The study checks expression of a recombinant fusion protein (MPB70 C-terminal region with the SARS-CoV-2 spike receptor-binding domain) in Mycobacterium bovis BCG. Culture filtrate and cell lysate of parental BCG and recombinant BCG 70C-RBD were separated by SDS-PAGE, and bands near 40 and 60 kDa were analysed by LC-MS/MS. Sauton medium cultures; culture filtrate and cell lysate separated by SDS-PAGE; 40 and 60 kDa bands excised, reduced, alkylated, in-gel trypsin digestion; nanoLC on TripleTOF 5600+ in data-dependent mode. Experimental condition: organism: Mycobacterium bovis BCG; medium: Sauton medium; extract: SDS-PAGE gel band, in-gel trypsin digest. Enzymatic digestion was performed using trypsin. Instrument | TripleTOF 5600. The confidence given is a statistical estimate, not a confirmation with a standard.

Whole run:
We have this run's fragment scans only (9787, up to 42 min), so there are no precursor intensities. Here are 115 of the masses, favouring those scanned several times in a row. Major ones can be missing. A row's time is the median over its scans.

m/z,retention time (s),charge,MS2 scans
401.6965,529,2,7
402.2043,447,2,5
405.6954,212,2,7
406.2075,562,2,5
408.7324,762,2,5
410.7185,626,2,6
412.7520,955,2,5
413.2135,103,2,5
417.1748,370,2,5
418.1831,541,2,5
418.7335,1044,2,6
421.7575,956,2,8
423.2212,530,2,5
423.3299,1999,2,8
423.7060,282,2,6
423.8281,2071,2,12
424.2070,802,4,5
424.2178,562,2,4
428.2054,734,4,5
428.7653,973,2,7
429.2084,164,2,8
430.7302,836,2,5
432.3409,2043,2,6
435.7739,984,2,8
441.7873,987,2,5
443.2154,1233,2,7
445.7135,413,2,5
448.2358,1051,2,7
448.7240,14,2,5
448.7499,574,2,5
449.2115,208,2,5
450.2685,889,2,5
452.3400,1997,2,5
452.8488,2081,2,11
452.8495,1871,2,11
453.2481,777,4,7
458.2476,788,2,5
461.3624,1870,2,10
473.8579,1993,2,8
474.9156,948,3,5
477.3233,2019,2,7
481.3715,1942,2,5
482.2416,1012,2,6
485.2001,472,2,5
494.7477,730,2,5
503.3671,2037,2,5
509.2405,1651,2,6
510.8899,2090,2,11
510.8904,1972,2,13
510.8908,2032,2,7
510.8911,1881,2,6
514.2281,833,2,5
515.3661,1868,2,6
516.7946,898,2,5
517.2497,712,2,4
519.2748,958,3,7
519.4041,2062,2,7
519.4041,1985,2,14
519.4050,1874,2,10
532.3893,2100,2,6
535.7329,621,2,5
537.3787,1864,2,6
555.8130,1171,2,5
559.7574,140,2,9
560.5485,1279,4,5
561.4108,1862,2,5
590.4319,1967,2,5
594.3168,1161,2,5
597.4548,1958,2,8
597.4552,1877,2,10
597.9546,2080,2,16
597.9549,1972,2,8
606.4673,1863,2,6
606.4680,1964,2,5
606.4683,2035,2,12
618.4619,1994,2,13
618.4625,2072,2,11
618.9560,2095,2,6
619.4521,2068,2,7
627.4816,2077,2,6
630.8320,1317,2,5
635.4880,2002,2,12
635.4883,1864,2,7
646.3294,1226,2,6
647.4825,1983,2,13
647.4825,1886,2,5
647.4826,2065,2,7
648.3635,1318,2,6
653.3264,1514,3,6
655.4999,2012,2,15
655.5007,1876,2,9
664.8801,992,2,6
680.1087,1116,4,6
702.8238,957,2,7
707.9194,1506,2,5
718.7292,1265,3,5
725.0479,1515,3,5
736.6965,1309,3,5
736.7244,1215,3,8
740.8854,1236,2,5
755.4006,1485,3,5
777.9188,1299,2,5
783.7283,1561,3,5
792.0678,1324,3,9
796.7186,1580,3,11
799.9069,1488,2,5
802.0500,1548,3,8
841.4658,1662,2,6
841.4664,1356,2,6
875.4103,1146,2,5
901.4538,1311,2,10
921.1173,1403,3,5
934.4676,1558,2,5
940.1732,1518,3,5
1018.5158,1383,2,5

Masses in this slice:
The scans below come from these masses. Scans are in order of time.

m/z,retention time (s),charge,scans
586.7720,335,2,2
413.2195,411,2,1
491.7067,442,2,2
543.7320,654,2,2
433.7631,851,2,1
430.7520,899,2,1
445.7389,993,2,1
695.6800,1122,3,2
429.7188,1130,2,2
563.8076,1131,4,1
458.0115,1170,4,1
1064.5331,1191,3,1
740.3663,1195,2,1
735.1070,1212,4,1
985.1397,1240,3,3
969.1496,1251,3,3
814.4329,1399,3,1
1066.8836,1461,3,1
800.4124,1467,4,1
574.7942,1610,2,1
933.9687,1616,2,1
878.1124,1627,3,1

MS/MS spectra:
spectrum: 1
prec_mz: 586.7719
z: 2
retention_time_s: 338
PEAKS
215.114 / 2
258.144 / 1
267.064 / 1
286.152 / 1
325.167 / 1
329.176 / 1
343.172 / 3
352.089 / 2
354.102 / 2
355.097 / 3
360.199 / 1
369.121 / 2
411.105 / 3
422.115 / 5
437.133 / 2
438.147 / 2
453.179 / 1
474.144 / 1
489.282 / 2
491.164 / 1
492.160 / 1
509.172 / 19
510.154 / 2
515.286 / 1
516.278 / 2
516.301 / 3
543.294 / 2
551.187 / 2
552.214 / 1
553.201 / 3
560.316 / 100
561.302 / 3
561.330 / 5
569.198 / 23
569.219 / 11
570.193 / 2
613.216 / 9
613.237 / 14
Ranked matches: no confident match

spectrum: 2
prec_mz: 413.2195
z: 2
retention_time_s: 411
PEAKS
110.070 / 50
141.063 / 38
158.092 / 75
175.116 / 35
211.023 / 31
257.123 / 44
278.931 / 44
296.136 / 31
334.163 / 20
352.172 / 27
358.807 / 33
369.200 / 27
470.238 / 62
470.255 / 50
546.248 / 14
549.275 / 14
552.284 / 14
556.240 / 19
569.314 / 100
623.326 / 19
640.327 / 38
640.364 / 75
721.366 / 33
Ranked matches:
  NAAVTGHR (confident)
Ions assigned: 110.070 (immonium H); 158.092 (a2); 175.116 (y1); 257.123 (b3); 296.136 (int TGH); 352.172 (y3-NH3); 369.200 (y3); 470.255 (y4); 552.284 (y5-NH3); 569.314 (y5); 623.326 (y6-NH3); 640.364 (y6)

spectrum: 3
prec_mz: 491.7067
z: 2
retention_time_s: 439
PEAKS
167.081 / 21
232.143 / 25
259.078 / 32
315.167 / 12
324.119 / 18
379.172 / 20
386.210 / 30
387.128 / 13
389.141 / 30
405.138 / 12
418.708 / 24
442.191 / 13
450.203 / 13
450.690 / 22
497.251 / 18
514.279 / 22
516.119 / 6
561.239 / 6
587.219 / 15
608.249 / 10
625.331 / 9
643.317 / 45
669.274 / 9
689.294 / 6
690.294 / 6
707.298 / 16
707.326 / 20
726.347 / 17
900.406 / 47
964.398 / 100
Ranked matches:
  QM(ox)EQAM(ox)GR (confident)
Ions assigned: 232.143 (y2); 259.078 (b2-NH3); 379.172 (y3); 386.210 (y4-CH4SO); 387.128 (b3-H2O); 405.138 (b3); 450.203 (y4); 561.239 (y5-NH3); 587.219 (b5-NH3); 643.317 (y6-CH4SO); 689.294 (y6-H2O); 690.294 (y6-NH3); 707.326 (y6)

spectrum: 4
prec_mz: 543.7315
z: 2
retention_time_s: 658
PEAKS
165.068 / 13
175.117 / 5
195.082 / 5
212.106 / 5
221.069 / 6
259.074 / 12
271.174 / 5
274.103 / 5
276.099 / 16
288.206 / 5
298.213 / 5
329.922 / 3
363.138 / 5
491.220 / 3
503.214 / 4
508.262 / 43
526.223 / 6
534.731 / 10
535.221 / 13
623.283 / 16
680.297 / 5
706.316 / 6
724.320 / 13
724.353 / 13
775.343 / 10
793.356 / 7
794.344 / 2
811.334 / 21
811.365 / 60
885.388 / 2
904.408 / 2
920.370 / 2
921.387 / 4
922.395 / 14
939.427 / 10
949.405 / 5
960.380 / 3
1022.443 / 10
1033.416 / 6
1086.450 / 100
Ranked matches:
  M(ox)QSTDGM(diox)IR (fairly confident)
Ions assigned: 175.117 (y1); 212.106 (b2-CH4SO); 259.074 (b2-NH3); 271.174 (y2-NH3); 274.103 (int TDG); 276.099 (b2); 288.206 (y2); 363.138 (b3); 491.220 (y4-NH3); 508.262 (y4); 534.731 (precursor-H2O^2); 535.221 (precursor-NH3^2); 623.283 (y5); 706.316 (y6-H2O); 724.320 (y6); 793.356 (y7-H2O); 794.344 (y7-NH3); 811.365 (y7); 921.387 (y8-H2O); 922.395 (y8-NH3); 939.427 (y8); 1086.450 (precursor)

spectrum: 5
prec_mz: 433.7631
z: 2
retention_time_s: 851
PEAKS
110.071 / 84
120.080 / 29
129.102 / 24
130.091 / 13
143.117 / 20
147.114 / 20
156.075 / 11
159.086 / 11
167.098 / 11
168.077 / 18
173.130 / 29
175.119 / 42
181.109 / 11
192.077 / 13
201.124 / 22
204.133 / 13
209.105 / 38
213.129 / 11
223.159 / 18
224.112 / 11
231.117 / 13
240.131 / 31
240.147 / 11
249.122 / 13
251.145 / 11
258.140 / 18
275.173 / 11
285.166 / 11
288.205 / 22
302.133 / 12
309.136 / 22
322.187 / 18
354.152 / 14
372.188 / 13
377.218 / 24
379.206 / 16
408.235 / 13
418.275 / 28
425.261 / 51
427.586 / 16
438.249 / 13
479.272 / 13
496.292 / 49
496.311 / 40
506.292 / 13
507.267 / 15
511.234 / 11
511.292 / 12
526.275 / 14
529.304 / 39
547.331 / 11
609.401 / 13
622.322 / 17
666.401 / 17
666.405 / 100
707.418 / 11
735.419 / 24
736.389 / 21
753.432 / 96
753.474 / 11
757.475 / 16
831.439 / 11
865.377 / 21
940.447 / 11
Ranked matches:
  LSGIAHLR (confident)
Ions assigned: 110.071 (immonium H); 173.130 (a2); 175.119 (y1); 181.109 (int AH-CO); 201.124 (b2); 209.105 (int AH); 240.131 (b3-H2O); 240.147 (y4-NH3^2); 258.140 (b3); 288.205 (y2); 322.187 (int IAH); 377.218 (y7^2); 379.206 (int GIAH); 408.235 (y3-NH3); 425.261 (y3); 479.272 (y4-NH3); 496.292 (y4); 609.401 (y5); 666.405 (y6); 735.419 (y7-H2O); 736.389 (y7-NH3); 753.432 (y7)

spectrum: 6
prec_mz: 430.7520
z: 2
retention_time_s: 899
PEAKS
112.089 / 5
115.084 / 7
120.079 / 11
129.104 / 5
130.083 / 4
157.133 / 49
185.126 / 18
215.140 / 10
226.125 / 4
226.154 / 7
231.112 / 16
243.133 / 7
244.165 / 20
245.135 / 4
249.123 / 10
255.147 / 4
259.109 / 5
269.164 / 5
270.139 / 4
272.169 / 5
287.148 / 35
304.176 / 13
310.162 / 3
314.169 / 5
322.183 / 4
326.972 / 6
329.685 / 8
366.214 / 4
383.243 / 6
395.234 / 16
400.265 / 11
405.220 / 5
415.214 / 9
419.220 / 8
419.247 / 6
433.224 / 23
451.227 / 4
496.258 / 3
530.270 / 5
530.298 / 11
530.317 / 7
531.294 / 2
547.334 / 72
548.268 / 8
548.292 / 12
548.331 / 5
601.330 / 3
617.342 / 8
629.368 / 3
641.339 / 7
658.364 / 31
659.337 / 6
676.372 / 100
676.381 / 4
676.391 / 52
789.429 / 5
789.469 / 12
Ranked matches:
  ALEFRPK (confident)
Ions assigned: 112.089 (immonium R-NH3); 120.079 (immonium F); 129.104 (y1-H2O); 130.083 (y1-NH3); 157.133 (a2); 185.126 (b2); 226.154 (y2-H2O); 244.165 (y2); 314.169 (b3); 329.685 (y5-H2O^2); 383.243 (y3-NH3); 395.234 (y6^2); 400.265 (y3); 415.214 (int EFR-H2O); 433.224 (int EFR); 530.270 (int EFRP); 530.317 (y4-NH3); 547.334 (y4); 548.331 (y4 M+1); 617.342 (b5); 658.364 (y5-H2O); 659.337 (y5-NH3); 676.381 (y5); 789.469 (y6)

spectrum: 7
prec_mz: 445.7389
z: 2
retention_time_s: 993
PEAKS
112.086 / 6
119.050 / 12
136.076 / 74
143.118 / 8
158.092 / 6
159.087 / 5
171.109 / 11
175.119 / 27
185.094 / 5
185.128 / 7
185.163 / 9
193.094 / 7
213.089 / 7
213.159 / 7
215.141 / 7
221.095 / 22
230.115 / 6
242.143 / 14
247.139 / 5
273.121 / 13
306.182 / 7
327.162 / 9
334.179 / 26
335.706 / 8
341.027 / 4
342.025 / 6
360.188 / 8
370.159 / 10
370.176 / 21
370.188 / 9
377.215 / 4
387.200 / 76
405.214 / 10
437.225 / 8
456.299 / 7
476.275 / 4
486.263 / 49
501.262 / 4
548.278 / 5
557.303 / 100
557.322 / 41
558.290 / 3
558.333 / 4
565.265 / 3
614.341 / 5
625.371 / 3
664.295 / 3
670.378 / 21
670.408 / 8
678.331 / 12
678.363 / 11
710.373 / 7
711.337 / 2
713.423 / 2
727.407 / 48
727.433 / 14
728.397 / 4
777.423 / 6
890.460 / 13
Ranked matches:
  YGIAVPDR (confident)
Ions assigned: 112.086 (immonium R-NH3); 136.076 (immonium Y); 143.118 (int GI-CO); 158.092 (y1-NH3); 171.109 (int GI); 175.119 (y1); 185.094 (int PD-CO); 185.128 (int IA); 193.094 (a2); 213.089 (int PD); 221.095 (b2); 273.121 (y2-NH3); 306.182 (a3); 334.179 (b3); 335.706 (y6^2); 370.176 (y3-NH3); 377.215 (a4); 387.200 (y3); 405.214 (b4); 437.225 (precursor-NH3^2); 486.263 (y4); 557.303 (y5); 670.378 (y6); 710.373 (y7-NH3); 727.407 (y7)

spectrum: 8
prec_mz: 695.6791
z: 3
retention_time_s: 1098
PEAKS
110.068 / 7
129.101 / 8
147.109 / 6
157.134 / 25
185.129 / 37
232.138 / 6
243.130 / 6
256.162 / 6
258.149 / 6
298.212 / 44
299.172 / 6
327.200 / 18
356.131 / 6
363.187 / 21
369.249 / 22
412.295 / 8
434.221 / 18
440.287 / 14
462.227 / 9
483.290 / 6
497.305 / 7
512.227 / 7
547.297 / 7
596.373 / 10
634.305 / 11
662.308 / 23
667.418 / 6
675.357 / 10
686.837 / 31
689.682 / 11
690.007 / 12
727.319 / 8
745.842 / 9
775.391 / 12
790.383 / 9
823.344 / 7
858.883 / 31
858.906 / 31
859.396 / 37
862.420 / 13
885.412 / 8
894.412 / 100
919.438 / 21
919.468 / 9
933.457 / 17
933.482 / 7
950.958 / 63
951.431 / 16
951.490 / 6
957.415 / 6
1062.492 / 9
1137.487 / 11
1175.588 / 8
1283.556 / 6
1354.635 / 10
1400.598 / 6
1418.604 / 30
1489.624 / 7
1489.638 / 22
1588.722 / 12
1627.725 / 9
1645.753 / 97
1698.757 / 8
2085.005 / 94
Ranked matches:
  ALIAAGVAGSHW(diox)EDQLASEK (fairly confident)
Ions assigned: 110.068 (immonium H); 129.101 (y1-H2O); 147.109 (y1); 157.134 (a2); 185.129 (b2); 256.162 (int IAA); 258.149 (y2-H2O); 298.212 (b3); 299.172 (int AAGV); 356.131 (int HW(diox)); 363.187 (y3); 369.249 (b4); 412.295 (a5); 434.221 (y4); 440.287 (b5); 497.305 (b6); 547.297 (y5); 596.373 (b7); 634.305 (y18^3); 667.418 (b8); 675.357 (y6); 689.682 (precursor-H2O^3); 690.007 (precursor-NH3^3); 790.383 (y7); 858.906 (y16^2); 859.396 (y16^2 M+1); 885.412 (y17-H2O^2); 894.412 (y17^2); 919.438 (y8); 950.958 (y18^2); 1137.487 (y9); 1400.598 (y12-H2O); 1418.604 (y12); 1489.638 (y13); 1588.722 (y14); 1627.725 (y15-H2O); 1645.753 (y15); 1698.757 (y16-H2O); 2085.005 (precursor)

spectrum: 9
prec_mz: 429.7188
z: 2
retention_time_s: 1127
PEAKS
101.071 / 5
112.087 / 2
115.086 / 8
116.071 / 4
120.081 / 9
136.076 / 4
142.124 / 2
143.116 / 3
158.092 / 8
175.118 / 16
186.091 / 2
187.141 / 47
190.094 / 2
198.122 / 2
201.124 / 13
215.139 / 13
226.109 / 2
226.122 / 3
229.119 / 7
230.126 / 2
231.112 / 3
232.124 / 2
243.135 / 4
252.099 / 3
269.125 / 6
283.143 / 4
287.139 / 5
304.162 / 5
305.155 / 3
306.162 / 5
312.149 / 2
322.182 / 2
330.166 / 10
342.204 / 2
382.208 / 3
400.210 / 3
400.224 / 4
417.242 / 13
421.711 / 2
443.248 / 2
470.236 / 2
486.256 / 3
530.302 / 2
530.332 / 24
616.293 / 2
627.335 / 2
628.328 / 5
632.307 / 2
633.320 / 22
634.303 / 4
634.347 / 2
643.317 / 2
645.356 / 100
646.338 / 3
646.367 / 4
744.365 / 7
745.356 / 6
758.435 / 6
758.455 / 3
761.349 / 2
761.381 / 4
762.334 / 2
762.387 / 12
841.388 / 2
Ranked matches: no peptide assigned

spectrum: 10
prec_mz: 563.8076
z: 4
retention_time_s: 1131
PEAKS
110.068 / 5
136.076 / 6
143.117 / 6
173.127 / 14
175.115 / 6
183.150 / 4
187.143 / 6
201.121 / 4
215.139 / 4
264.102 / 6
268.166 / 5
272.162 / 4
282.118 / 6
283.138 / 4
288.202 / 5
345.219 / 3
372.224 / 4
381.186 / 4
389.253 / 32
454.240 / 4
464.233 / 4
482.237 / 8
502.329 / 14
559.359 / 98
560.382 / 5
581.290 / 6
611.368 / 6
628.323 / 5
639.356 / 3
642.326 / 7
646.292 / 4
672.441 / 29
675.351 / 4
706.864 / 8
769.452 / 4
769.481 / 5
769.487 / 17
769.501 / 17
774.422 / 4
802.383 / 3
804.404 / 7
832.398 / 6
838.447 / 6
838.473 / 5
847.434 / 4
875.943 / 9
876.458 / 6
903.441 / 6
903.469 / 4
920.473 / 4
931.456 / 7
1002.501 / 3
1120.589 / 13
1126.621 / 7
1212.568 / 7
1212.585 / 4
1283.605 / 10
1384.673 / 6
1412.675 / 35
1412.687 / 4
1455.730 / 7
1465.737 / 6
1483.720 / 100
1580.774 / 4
Ranked matches:
  SLSGHVTRPGQYEAPLGITLR (confident)
Ions assigned: 136.076 (immonium Y); 173.127 (a2); 175.115 (y1); 187.143 (int IT-CO); 201.121 (b2); 215.139 (int IT); 268.166 (int PLG); 272.162 (int GIT); 282.118 (int SGH); 283.138 (int PGQ); 288.202 (y2); 372.224 (y3-NH3); 381.186 (int SGHV); 389.253 (y3); 454.240 (a5); 464.233 (b5-H2O); 482.237 (b5); 502.329 (y4); 559.359 (y5); 581.290 (b6); 642.326 (b12^2); 672.441 (y6); 706.864 (b13^2); 769.487 (y7); 838.447 (b8); 847.434 (b16^2); 875.943 (b17^2); 876.458 (b17^2 M+1); 1120.589 (b11); 1126.621 (precursor^2); 1283.605 (b12); 1384.673 (a13); 1412.687 (b13); 1455.730 (a14); 1465.737 (b14-H2O); 1483.720 (b14); 1580.774 (b15)

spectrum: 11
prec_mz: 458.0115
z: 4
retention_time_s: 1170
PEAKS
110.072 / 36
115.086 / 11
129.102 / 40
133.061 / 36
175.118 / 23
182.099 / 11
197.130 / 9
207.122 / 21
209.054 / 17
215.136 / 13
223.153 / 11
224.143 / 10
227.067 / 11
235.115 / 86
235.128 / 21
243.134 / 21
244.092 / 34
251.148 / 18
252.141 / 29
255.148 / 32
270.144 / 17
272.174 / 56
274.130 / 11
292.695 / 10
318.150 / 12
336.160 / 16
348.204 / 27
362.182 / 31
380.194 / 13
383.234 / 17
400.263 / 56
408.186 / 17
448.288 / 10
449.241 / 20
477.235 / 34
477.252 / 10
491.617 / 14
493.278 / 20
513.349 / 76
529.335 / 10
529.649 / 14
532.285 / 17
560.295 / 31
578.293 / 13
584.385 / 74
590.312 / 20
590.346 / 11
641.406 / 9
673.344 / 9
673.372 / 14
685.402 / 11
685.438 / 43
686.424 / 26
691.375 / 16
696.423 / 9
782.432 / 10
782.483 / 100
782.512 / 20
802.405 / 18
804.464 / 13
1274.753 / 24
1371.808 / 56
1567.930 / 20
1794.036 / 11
Ranked matches:
  DQLTPHLEIPTAIKPR (confident)
Ions assigned: 110.072 (immonium H); 175.118 (y1); 197.130 (int LT-H2O); 207.122 (int PH-CO); 215.136 (int LT); 223.153 (int HL-CO); 227.067 (b2-NH3); 235.115 (int PH); 243.134 (int LE); 244.092 (b2); 251.148 (int HL); 255.148 (y2-NH3); 270.144 (int PTA); 272.174 (y2); 292.695 (y5^2); 318.150 (int TPH-H2O); 336.160 (int TPH); 348.204 (int PHL); 362.182 (int HLE-H2O); 380.194 (int HLE); 383.234 (y3-NH3); 400.263 (y3); 448.288 (y8^2); 491.617 (y13^3); 493.278 (int HLEI); 513.349 (y4); 584.385 (y5); 685.438 (y6); 782.483 (y7); 1274.753 (y11); 1371.808 (y12); 1567.930 (y14-H2O)

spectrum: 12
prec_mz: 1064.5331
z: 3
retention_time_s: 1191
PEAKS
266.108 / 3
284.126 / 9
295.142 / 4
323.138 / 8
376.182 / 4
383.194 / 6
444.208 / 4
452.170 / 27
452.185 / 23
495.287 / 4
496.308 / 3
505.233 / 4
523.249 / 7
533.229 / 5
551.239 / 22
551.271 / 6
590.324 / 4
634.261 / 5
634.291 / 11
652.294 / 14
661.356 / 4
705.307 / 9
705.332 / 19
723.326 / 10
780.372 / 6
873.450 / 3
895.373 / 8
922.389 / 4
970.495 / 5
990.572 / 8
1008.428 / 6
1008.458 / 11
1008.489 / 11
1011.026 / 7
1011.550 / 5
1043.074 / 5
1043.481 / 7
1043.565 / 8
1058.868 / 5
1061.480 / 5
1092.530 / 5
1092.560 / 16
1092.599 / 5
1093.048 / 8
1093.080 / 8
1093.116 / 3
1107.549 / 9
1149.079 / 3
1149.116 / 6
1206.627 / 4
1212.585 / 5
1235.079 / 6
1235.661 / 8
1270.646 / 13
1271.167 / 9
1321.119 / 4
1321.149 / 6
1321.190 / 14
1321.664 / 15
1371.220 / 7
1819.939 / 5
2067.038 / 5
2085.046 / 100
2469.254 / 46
Ranked matches:
  (pyro)-QGPGEVTAGDIVPPAGVTVHNPGM(ox)HIATLNDK (fairly confident)
Ions assigned: 266.108 (b3); 284.126 (int PGE); 295.142 (a4); 323.138 (b4); 376.182 (y3); 383.194 (int PGEV); 444.208 (int TLND); 452.185 (b5); 523.249 (a6); 533.229 (b6-H2O); 551.239 (b6); 590.324 (y5); 634.291 (b7-H2O); 652.294 (b7); 661.356 (y6); 705.332 (b8-H2O); 723.326 (b8); 780.372 (b9); 873.450 (y16-NH3^2); 895.373 (b10); 1008.458 (b11); 1058.868 (precursor-NH3^3); 1092.560 (y21^2); 1093.048 (y21^2 M+1); 1107.549 (b12); 1149.116 (y22^2); 1206.627 (y23^2); 1212.585 (y11); 1270.646 (y25^2); 1271.167 (y25^2 M+1); 1321.190 (y26^2); 1819.939 (y17); 2067.038 (y20-H2O); 2085.046 (y20); 2469.254 (y24)

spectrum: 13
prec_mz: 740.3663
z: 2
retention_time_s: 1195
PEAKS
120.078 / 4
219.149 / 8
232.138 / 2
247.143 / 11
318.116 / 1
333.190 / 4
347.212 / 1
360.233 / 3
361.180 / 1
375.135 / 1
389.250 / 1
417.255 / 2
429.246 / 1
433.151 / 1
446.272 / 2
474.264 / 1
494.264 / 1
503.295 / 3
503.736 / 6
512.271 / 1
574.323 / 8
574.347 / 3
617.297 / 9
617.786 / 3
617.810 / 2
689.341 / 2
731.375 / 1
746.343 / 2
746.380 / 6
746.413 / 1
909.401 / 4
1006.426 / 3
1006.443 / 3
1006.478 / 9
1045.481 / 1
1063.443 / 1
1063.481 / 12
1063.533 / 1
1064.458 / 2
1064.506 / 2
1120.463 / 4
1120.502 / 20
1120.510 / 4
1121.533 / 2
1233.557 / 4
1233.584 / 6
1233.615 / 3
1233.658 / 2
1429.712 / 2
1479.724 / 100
Ranked matches:
  FVLGGPM(diox)GDAGLTGR (fairly confident)
Ions assigned: 120.078 (immonium F); 219.149 (a2); 232.138 (y2); 247.143 (b2); 318.116 (int GPM(diox)); 333.190 (y3); 360.233 (b3); 375.135 (int GGPM(diox)); 389.250 (a4); 417.255 (b4); 429.246 (y4-NH3); 446.272 (y4); 474.264 (b5); 503.295 (y5); 503.736 (y10^2); 574.323 (y6); 617.297 (y13^2); 689.341 (y7); 731.375 (precursor-H2O^2); 746.380 (y8); 909.401 (y9); 1006.478 (y10); 1045.481 (y11-H2O); 1063.481 (y11); 1120.502 (y12); 1233.584 (y13); 1479.724 (precursor)

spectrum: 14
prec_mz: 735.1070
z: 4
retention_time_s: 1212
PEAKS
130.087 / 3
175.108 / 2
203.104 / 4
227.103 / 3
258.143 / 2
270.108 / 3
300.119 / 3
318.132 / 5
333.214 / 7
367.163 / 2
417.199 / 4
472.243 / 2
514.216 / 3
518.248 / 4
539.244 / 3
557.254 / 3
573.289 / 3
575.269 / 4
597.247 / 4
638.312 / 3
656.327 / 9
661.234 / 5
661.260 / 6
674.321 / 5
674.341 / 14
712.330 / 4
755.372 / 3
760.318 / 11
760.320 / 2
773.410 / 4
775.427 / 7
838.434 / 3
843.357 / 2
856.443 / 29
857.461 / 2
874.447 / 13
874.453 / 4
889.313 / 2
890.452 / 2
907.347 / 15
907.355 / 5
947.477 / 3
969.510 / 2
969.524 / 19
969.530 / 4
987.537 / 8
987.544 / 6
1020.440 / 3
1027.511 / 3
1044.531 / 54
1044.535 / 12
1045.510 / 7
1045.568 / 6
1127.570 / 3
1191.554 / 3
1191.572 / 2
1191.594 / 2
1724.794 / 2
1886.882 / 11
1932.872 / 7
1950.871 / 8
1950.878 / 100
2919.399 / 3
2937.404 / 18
Ranked matches:
  TTDVTGVVTLPEGTEM(ox)VM(ox)PGDNTNISVK (confident)
Ions assigned: 130.087 (y1-NH3); 175.108 (a2); 203.104 (b2); 227.103 (int PE); 258.143 (int VTG); 270.108 (int PGD); 300.119 (b3-H2O); 318.132 (b3); 333.214 (y3); 417.199 (b4); 514.216 (int PEGTE); 518.248 (b5); 557.254 (b6-H2O); 575.269 (b6); 656.327 (b7-H2O); 661.260 (int PEGTEM(ox)); 674.341 (b7); 773.410 (b8); 775.427 (y7); 856.443 (b9-H2O); 857.461 (b9-H2O M+1); 874.453 (b9); 890.452 (y8); 947.477 (y9); 969.524 (b10-H2O); 987.537 (b10); 1027.511 (y10-NH3); 1044.531 (y10); 1127.570 (y11-CH4SO); 1191.572 (y11); 1724.794 (y16); 1886.882 (y18-CH4SO); 1932.872 (y18-H2O); 1950.878 (y18); 2937.404 (precursor)

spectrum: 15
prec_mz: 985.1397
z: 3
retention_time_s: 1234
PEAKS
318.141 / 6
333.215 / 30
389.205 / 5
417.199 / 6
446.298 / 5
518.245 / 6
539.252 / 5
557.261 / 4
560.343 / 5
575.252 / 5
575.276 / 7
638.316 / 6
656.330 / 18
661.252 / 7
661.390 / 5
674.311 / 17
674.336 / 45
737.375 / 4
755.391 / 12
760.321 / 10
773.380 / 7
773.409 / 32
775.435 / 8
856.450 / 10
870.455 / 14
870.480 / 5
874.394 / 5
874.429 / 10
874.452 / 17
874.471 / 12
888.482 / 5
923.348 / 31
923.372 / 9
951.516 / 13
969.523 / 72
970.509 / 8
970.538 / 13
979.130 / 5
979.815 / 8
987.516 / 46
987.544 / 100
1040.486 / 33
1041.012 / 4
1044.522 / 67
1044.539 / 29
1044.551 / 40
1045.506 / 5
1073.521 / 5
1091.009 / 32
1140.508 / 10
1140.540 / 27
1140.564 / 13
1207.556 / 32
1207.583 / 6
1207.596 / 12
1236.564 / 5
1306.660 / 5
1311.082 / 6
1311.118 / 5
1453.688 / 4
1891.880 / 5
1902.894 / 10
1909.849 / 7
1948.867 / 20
Compared with scan 14, the neutral mass is about 16.00 Da heavier. Shared peaks include that scan's b6, b7, b8, b9, b10, y3, y7 and y10. Moved by the same mass: that scan's y11 to 1207.556.
Ranked matches:
  TTDVTGVVTLPEGTEM(ox)VM(diox)PGDNTNISVK (fairly confident)
Ions assigned: 333.215 (y3); 389.205 (a4); 417.199 (b4); 446.298 (y4); 518.245 (b5); 557.261 (b6-H2O); 560.343 (y5); 575.276 (b6); 656.330 (b7-H2O); 661.252 (int PEGTEM(ox)); 661.390 (y6); 674.336 (b7); 755.391 (b8-H2O); 773.409 (b8); 775.435 (y7); 856.450 (b9-H2O); 874.452 (b9); 969.523 (b10-H2O); 970.538 (b10-H2O M+1); 979.130 (precursor-H2O^3); 987.544 (b10); 1040.486 (y19^2); 1044.539 (y10); 1091.009 (y20^2); 1140.540 (y21^2); 1207.556 (y11); 1306.660 (y12); 1453.688 (y13); 1891.880 (b18-H2O); 1902.894 (y18-CH4SO); 1909.849 (b18); 1948.867 (y18-H2O)

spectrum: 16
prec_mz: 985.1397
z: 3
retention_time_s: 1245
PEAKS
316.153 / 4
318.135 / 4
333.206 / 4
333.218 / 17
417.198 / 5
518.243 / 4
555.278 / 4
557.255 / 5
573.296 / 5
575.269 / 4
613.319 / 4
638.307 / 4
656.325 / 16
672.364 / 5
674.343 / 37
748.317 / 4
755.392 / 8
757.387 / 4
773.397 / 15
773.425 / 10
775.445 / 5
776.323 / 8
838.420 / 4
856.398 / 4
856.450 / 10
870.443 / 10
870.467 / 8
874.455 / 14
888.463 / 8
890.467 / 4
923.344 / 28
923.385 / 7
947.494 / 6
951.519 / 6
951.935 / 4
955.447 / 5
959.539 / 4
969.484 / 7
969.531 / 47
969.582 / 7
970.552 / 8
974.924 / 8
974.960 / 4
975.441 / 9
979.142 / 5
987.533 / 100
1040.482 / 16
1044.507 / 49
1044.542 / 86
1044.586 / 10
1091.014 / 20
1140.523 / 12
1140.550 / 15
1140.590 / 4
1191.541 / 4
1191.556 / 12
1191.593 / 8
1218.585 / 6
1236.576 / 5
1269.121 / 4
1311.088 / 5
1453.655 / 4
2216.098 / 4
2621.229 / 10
Same precursor as scan 15 and at about the same time. A modification may sit on another residue here, which would move the fragments between the two sites. The peaks in common include that scan's b9, b10, y3, y7, y10, y19^2, y20^2 and y21^2.
Ranked matches:
  TTDVTGVVTLPEGTEM(diox)VM(ox)PGDNTNISVK (fairly confident)
Ions assigned: 316.153 (int TDV); 318.135 (b3); 333.218 (y3); 417.198 (b4); 518.243 (b5); 557.255 (b6-H2O); 575.269 (b6); 656.325 (b7-H2O); 674.343 (b7); 755.392 (b8-H2O); 773.397 (b8); 775.445 (y7); 856.450 (b9-H2O); 874.455 (b9); 890.467 (y8); 947.494 (y9); 959.539 (a10); 969.531 (b10-H2O); 974.924 (y18-H2O^2); 975.441 (y18-NH3^2); 979.142 (precursor-H2O^3); 987.533 (b10); 1040.482 (y19^2); 1044.542 (y10); 1091.014 (y20^2); 1140.550 (y21^2); 1191.556 (y11); 1218.585 (y23^2); 1269.121 (y24^2); 1453.655 (y13); 2216.098 (y21-CH4SO); 2621.229 (b25)

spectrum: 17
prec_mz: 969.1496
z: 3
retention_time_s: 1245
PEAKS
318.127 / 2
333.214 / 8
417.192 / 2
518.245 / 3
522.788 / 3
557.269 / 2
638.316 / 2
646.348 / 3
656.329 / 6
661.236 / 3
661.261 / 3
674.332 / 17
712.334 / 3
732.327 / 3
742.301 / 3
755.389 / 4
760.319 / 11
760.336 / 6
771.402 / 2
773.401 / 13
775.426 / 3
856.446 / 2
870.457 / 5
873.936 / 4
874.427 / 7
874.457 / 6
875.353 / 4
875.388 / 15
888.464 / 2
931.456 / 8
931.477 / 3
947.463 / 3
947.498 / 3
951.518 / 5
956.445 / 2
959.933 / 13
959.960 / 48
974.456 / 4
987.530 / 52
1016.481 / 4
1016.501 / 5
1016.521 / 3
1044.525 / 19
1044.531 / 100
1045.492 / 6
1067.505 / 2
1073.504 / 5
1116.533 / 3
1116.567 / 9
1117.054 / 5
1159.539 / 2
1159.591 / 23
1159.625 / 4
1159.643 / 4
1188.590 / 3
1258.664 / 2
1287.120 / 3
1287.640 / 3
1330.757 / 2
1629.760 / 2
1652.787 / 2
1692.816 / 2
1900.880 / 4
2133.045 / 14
Compared with scan 14, the neutral mass is about 31.97 Da lighter. The peaks in common include that scan's b7, b8, b9, b10, y3, y7, y9 and y10. Moved by the same mass: that scan's y16 to 1692.816.
Ranked matches:
  TTDVTGVVTLPEGTEMVMPGDNTNISVK (fairly confident)
Ions assigned: 318.127 (b3); 333.214 (y3); 417.192 (b4); 518.245 (b5); 557.269 (b6-H2O); 656.329 (b7-H2O); 674.332 (b7); 755.389 (b8-H2O); 773.401 (b8); 775.426 (y7); 856.446 (b9-H2O); 874.457 (b9); 947.463 (y9); 959.960 (y18^2); 987.530 (b10); 1016.481 (y19^2); 1044.531 (y10); 1116.533 (y21^2); 1117.054 (y21^2 M+1); 1692.816 (y16); 1900.880 (y18-H2O); 2133.045 (y20)

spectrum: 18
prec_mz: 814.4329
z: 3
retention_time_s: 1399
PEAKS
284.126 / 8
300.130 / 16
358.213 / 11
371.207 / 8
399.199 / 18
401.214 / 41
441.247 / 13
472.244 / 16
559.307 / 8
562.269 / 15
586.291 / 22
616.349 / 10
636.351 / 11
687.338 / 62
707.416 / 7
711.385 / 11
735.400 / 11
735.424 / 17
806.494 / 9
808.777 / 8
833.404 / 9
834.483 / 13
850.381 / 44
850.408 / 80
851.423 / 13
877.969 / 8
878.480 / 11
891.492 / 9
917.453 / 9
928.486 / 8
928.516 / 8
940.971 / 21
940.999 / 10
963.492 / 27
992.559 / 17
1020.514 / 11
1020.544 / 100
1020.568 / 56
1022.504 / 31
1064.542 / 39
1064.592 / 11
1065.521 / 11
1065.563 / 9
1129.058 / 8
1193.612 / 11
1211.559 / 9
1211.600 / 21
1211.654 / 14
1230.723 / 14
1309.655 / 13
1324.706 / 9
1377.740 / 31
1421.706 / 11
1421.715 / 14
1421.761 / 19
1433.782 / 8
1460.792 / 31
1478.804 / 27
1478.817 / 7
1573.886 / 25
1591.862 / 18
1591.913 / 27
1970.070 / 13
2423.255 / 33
Ranked matches:
  RPGEPVVVGEPLFTLYTNAPER (confident)
Ions assigned: 284.126 (int PGE); 358.213 (int PLF); 401.214 (y3); 472.244 (y4); 559.307 (b11^2); 586.291 (y5); 636.351 (b6); 687.338 (y6); 707.416 (a7); 711.385 (y12^2); 735.400 (int PLFTLY); 735.424 (b7); 806.494 (a8); 808.777 (precursor-NH3^3); 833.404 (y7-NH3); 834.483 (b8); 850.408 (y7); 851.423 (y7 M+1); 877.969 (b16^2); 878.480 (b16^2 M+1); 891.492 (b9); 928.516 (b17^2); 963.492 (y8); 992.559 (y18-H2O^2); 1020.544 (b10); 1064.542 (y9); 1065.563 (y9 M+1); 1193.612 (y10-H2O); 1211.600 (y10); 1230.723 (b12); 1324.706 (y11); 1377.740 (b13); 1421.761 (y12); 1460.792 (b14-H2O); 1478.804 (b14); 1573.886 (b15-H2O); 1591.862 (b15); 1970.070 (b18)

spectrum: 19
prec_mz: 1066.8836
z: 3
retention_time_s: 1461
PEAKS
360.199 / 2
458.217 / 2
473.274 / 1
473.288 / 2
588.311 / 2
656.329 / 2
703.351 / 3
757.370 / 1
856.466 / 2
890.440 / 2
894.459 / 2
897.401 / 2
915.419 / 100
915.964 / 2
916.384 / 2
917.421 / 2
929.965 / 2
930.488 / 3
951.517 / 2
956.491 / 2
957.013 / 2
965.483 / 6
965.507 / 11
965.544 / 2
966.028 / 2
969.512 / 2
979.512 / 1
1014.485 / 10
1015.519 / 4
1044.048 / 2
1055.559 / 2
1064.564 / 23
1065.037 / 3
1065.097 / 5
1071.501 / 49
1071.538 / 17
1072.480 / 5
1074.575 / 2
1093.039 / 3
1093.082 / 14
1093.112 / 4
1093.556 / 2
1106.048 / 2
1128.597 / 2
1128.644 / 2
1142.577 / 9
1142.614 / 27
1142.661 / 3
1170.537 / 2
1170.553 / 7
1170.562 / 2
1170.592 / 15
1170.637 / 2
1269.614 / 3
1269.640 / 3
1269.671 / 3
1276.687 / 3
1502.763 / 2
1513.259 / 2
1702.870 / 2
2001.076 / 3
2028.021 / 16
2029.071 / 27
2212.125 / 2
Ranked matches:
  VGAGEIETVLLGHPDVAEAAVVGVPDDDLGQR (confident)
Ions assigned: 360.199 (y3); 458.217 (y8^2); 473.288 (y4); 588.311 (y5); 656.329 (b7); 703.351 (y6); 757.370 (b8); 856.466 (b9); 894.459 (b18^2); 897.401 (y8-H2O); 915.419 (y8); 929.965 (b19^2); 951.517 (b10-H2O); 956.491 (b20-H2O^2); 965.507 (b20^2); 969.512 (b10); 1014.485 (y9); 1055.559 (b22-H2O^2); 1064.564 (b22^2); 1071.501 (y10); 1093.082 (b23^2); 1142.614 (b24^2); 1170.562 (y11); 1269.640 (y12); 1276.687 (b13); 1513.259 (y30-NH3^2); 2001.076 (a21); 2029.071 (b21); 2212.125 (y22-H2O)

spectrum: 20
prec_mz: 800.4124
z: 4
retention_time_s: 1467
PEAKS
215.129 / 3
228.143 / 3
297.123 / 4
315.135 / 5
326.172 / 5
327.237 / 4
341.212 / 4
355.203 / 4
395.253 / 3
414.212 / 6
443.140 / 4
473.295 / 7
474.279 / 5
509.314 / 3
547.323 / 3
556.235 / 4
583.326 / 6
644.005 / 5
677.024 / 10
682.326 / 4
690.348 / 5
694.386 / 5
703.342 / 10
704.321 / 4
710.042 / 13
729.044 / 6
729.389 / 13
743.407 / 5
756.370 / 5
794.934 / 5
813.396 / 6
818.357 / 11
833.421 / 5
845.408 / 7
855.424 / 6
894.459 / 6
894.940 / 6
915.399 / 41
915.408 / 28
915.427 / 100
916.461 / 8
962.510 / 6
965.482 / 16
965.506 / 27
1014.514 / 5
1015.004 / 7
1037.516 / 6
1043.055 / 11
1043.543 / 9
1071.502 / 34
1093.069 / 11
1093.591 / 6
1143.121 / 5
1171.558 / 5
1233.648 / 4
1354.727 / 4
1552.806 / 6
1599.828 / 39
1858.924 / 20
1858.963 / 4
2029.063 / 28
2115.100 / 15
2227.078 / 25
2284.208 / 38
Same neutral mass as scan 19, in a different charge state and at about the same time. The peaks in common include that scan's b18^2, b20^2, b21, b23^2, y4, y6, y8 and y10.
Ranked matches:
  VGAGEIETVLLGHPDVAEAAVVGVPDDDLGQR (fairly confident)
Ions assigned: 228.143 (b3); 315.135 (int GAGE); 414.212 (b5); 443.140 (int PDDD); 473.295 (y4); 703.342 (y6); 818.357 (y7); 894.459 (b18^2); 915.408 (y8); 965.506 (b20^2); 1014.514 (y9); 1015.004 (b21^2); 1071.502 (y10); 1093.069 (b23^2); 1354.727 (b28-H2O^2); 1599.828 (precursor^2); 1858.963 (b19); 2029.063 (b21); 2284.208 (b24)

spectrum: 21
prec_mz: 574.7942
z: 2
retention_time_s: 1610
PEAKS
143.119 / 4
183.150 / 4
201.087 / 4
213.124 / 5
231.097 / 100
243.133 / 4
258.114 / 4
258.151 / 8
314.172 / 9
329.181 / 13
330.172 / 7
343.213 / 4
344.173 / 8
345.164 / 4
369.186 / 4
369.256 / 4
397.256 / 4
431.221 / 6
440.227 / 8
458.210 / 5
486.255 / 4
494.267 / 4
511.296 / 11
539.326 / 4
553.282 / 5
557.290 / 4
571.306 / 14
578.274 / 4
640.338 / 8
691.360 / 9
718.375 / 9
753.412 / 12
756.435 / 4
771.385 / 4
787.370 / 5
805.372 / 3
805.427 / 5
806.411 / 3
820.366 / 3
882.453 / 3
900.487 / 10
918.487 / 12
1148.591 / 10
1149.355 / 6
Ranked matches:
  SGLAELFSLPD (confident)
Ions assigned: 201.087 (int AE); 231.097 (y2); 243.133 (int EL); 258.151 (b3); 314.172 (int LAE); 329.181 (b4); 344.173 (y3); 431.221 (y4); 440.227 (b5-H2O); 458.210 (b5); 553.282 (b6-H2O); 571.306 (b6); 578.274 (y5); 691.360 (y6); 718.375 (b7); 787.370 (b8-H2O); 805.427 (b8); 900.487 (b9-H2O); 918.487 (b9); 1148.591 (precursor)

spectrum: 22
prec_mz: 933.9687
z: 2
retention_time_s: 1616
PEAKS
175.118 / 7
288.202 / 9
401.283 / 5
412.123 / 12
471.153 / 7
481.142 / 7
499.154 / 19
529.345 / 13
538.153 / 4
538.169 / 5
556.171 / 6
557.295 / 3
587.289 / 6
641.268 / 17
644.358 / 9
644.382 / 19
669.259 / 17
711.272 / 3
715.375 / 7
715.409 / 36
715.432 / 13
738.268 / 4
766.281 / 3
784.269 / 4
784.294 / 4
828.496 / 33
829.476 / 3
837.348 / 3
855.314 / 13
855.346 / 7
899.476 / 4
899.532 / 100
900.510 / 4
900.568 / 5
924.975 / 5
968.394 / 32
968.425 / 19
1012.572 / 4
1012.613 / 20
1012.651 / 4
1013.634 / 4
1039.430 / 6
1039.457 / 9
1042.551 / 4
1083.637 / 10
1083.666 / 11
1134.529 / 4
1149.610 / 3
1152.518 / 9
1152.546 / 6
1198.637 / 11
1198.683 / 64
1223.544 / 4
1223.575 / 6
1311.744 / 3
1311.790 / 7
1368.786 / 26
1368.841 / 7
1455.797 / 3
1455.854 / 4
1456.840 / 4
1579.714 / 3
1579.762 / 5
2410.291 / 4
Ranked matches:
  M(ox)C(triox)LSGIDAIALADQLIR (fairly confident)
Ions assigned: 175.118 (y1); 288.202 (y2); 401.283 (y3); 412.123 (b3); 471.153 (a4); 481.142 (b4-H2O); 499.154 (b4); 529.345 (y4); 538.169 (b5-H2O); 556.171 (b5); 641.268 (a6); 644.382 (y5); 669.259 (b6); 715.409 (y6); 766.281 (b7-H2O); 784.294 (b7); 828.496 (y7); 855.314 (b8); 899.532 (y8); 924.975 (precursor-H2O^2); 968.394 (b9); 1012.613 (y9); 1039.457 (b10); 1083.666 (y10); 1134.529 (b11-H2O); 1152.518 (b11); 1198.683 (y11); 1223.575 (b12); 1311.744 (y12); 1368.786 (y13); 1455.797 (y14); 1579.714 (b15)

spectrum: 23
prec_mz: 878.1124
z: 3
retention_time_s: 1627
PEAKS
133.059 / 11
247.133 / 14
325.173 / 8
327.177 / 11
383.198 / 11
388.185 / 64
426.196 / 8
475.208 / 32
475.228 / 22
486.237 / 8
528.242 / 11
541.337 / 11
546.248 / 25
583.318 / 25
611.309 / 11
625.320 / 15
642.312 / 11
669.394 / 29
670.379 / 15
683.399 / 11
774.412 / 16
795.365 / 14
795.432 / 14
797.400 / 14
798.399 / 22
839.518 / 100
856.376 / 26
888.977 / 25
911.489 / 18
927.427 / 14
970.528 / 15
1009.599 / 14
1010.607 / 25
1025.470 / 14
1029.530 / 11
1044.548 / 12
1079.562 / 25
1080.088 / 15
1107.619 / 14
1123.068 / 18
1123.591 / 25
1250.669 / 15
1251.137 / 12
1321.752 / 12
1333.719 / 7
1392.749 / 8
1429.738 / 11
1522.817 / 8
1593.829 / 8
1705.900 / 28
Ranked matches:
  LNSLLQGGQPVDVAEAIAYFASPASN (fairly confident)
Ions assigned: 133.059 (y1); 388.185 (y4); 475.208 (y5); 528.242 (y6-H2O); 541.337 (b5); 546.248 (y6); 611.309 (int PVDVAE); 669.394 (b6); 856.376 (y8); 911.489 (b9); 927.427 (y9); 1107.619 (b11); 1321.752 (b13); 1392.749 (b14); 1705.900 (b17)

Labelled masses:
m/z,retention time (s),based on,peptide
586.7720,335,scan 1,unknown
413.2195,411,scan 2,NAAVTGHR
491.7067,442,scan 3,QM(ox)EQAM(ox)GR
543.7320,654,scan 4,M(ox)QSTDGM(diox)IR
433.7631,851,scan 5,LSGIAHLR
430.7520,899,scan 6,ALEFRPK
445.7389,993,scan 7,YGIAVPDR
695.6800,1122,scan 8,ALIAAGVAGSHW(diox)EDQLASEK
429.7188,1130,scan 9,unknown
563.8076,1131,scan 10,SLSGHVTRPGQYEAPLGITLR
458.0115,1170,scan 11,DQLTPHLEIPTAIKPR
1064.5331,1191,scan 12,(pyro)-QGPGEVTAGDIVPPAGVTVHNPGM(ox)HIATLNDK
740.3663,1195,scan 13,FVLGGPM(diox)GDAGLTGR
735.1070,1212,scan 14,TTDVTGVVTLPEGTEM(ox)VM(ox)PGDNTNISVK
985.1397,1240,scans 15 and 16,TTDVTGVVTLPEGTEM(ox)VM(diox)PGDNTNISVK
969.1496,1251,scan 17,TTDVTGVVTLPEGTEMVMPGDNTNISVK
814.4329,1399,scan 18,RPGEPVVVGEPLFTLYTNAPER
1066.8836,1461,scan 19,VGAGEIETVLLGHPDVAEAAVVGVPDDDLGQR
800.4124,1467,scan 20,VGAGEIETVLLGHPDVAEAAVVGVPDDDLGQR
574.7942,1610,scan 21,SGLAELFSLPD
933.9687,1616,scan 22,M(ox)C(triox)LSGIDAIALADQLIR
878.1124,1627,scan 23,LNSLLQGGQPVDVAEAIAYFASPASN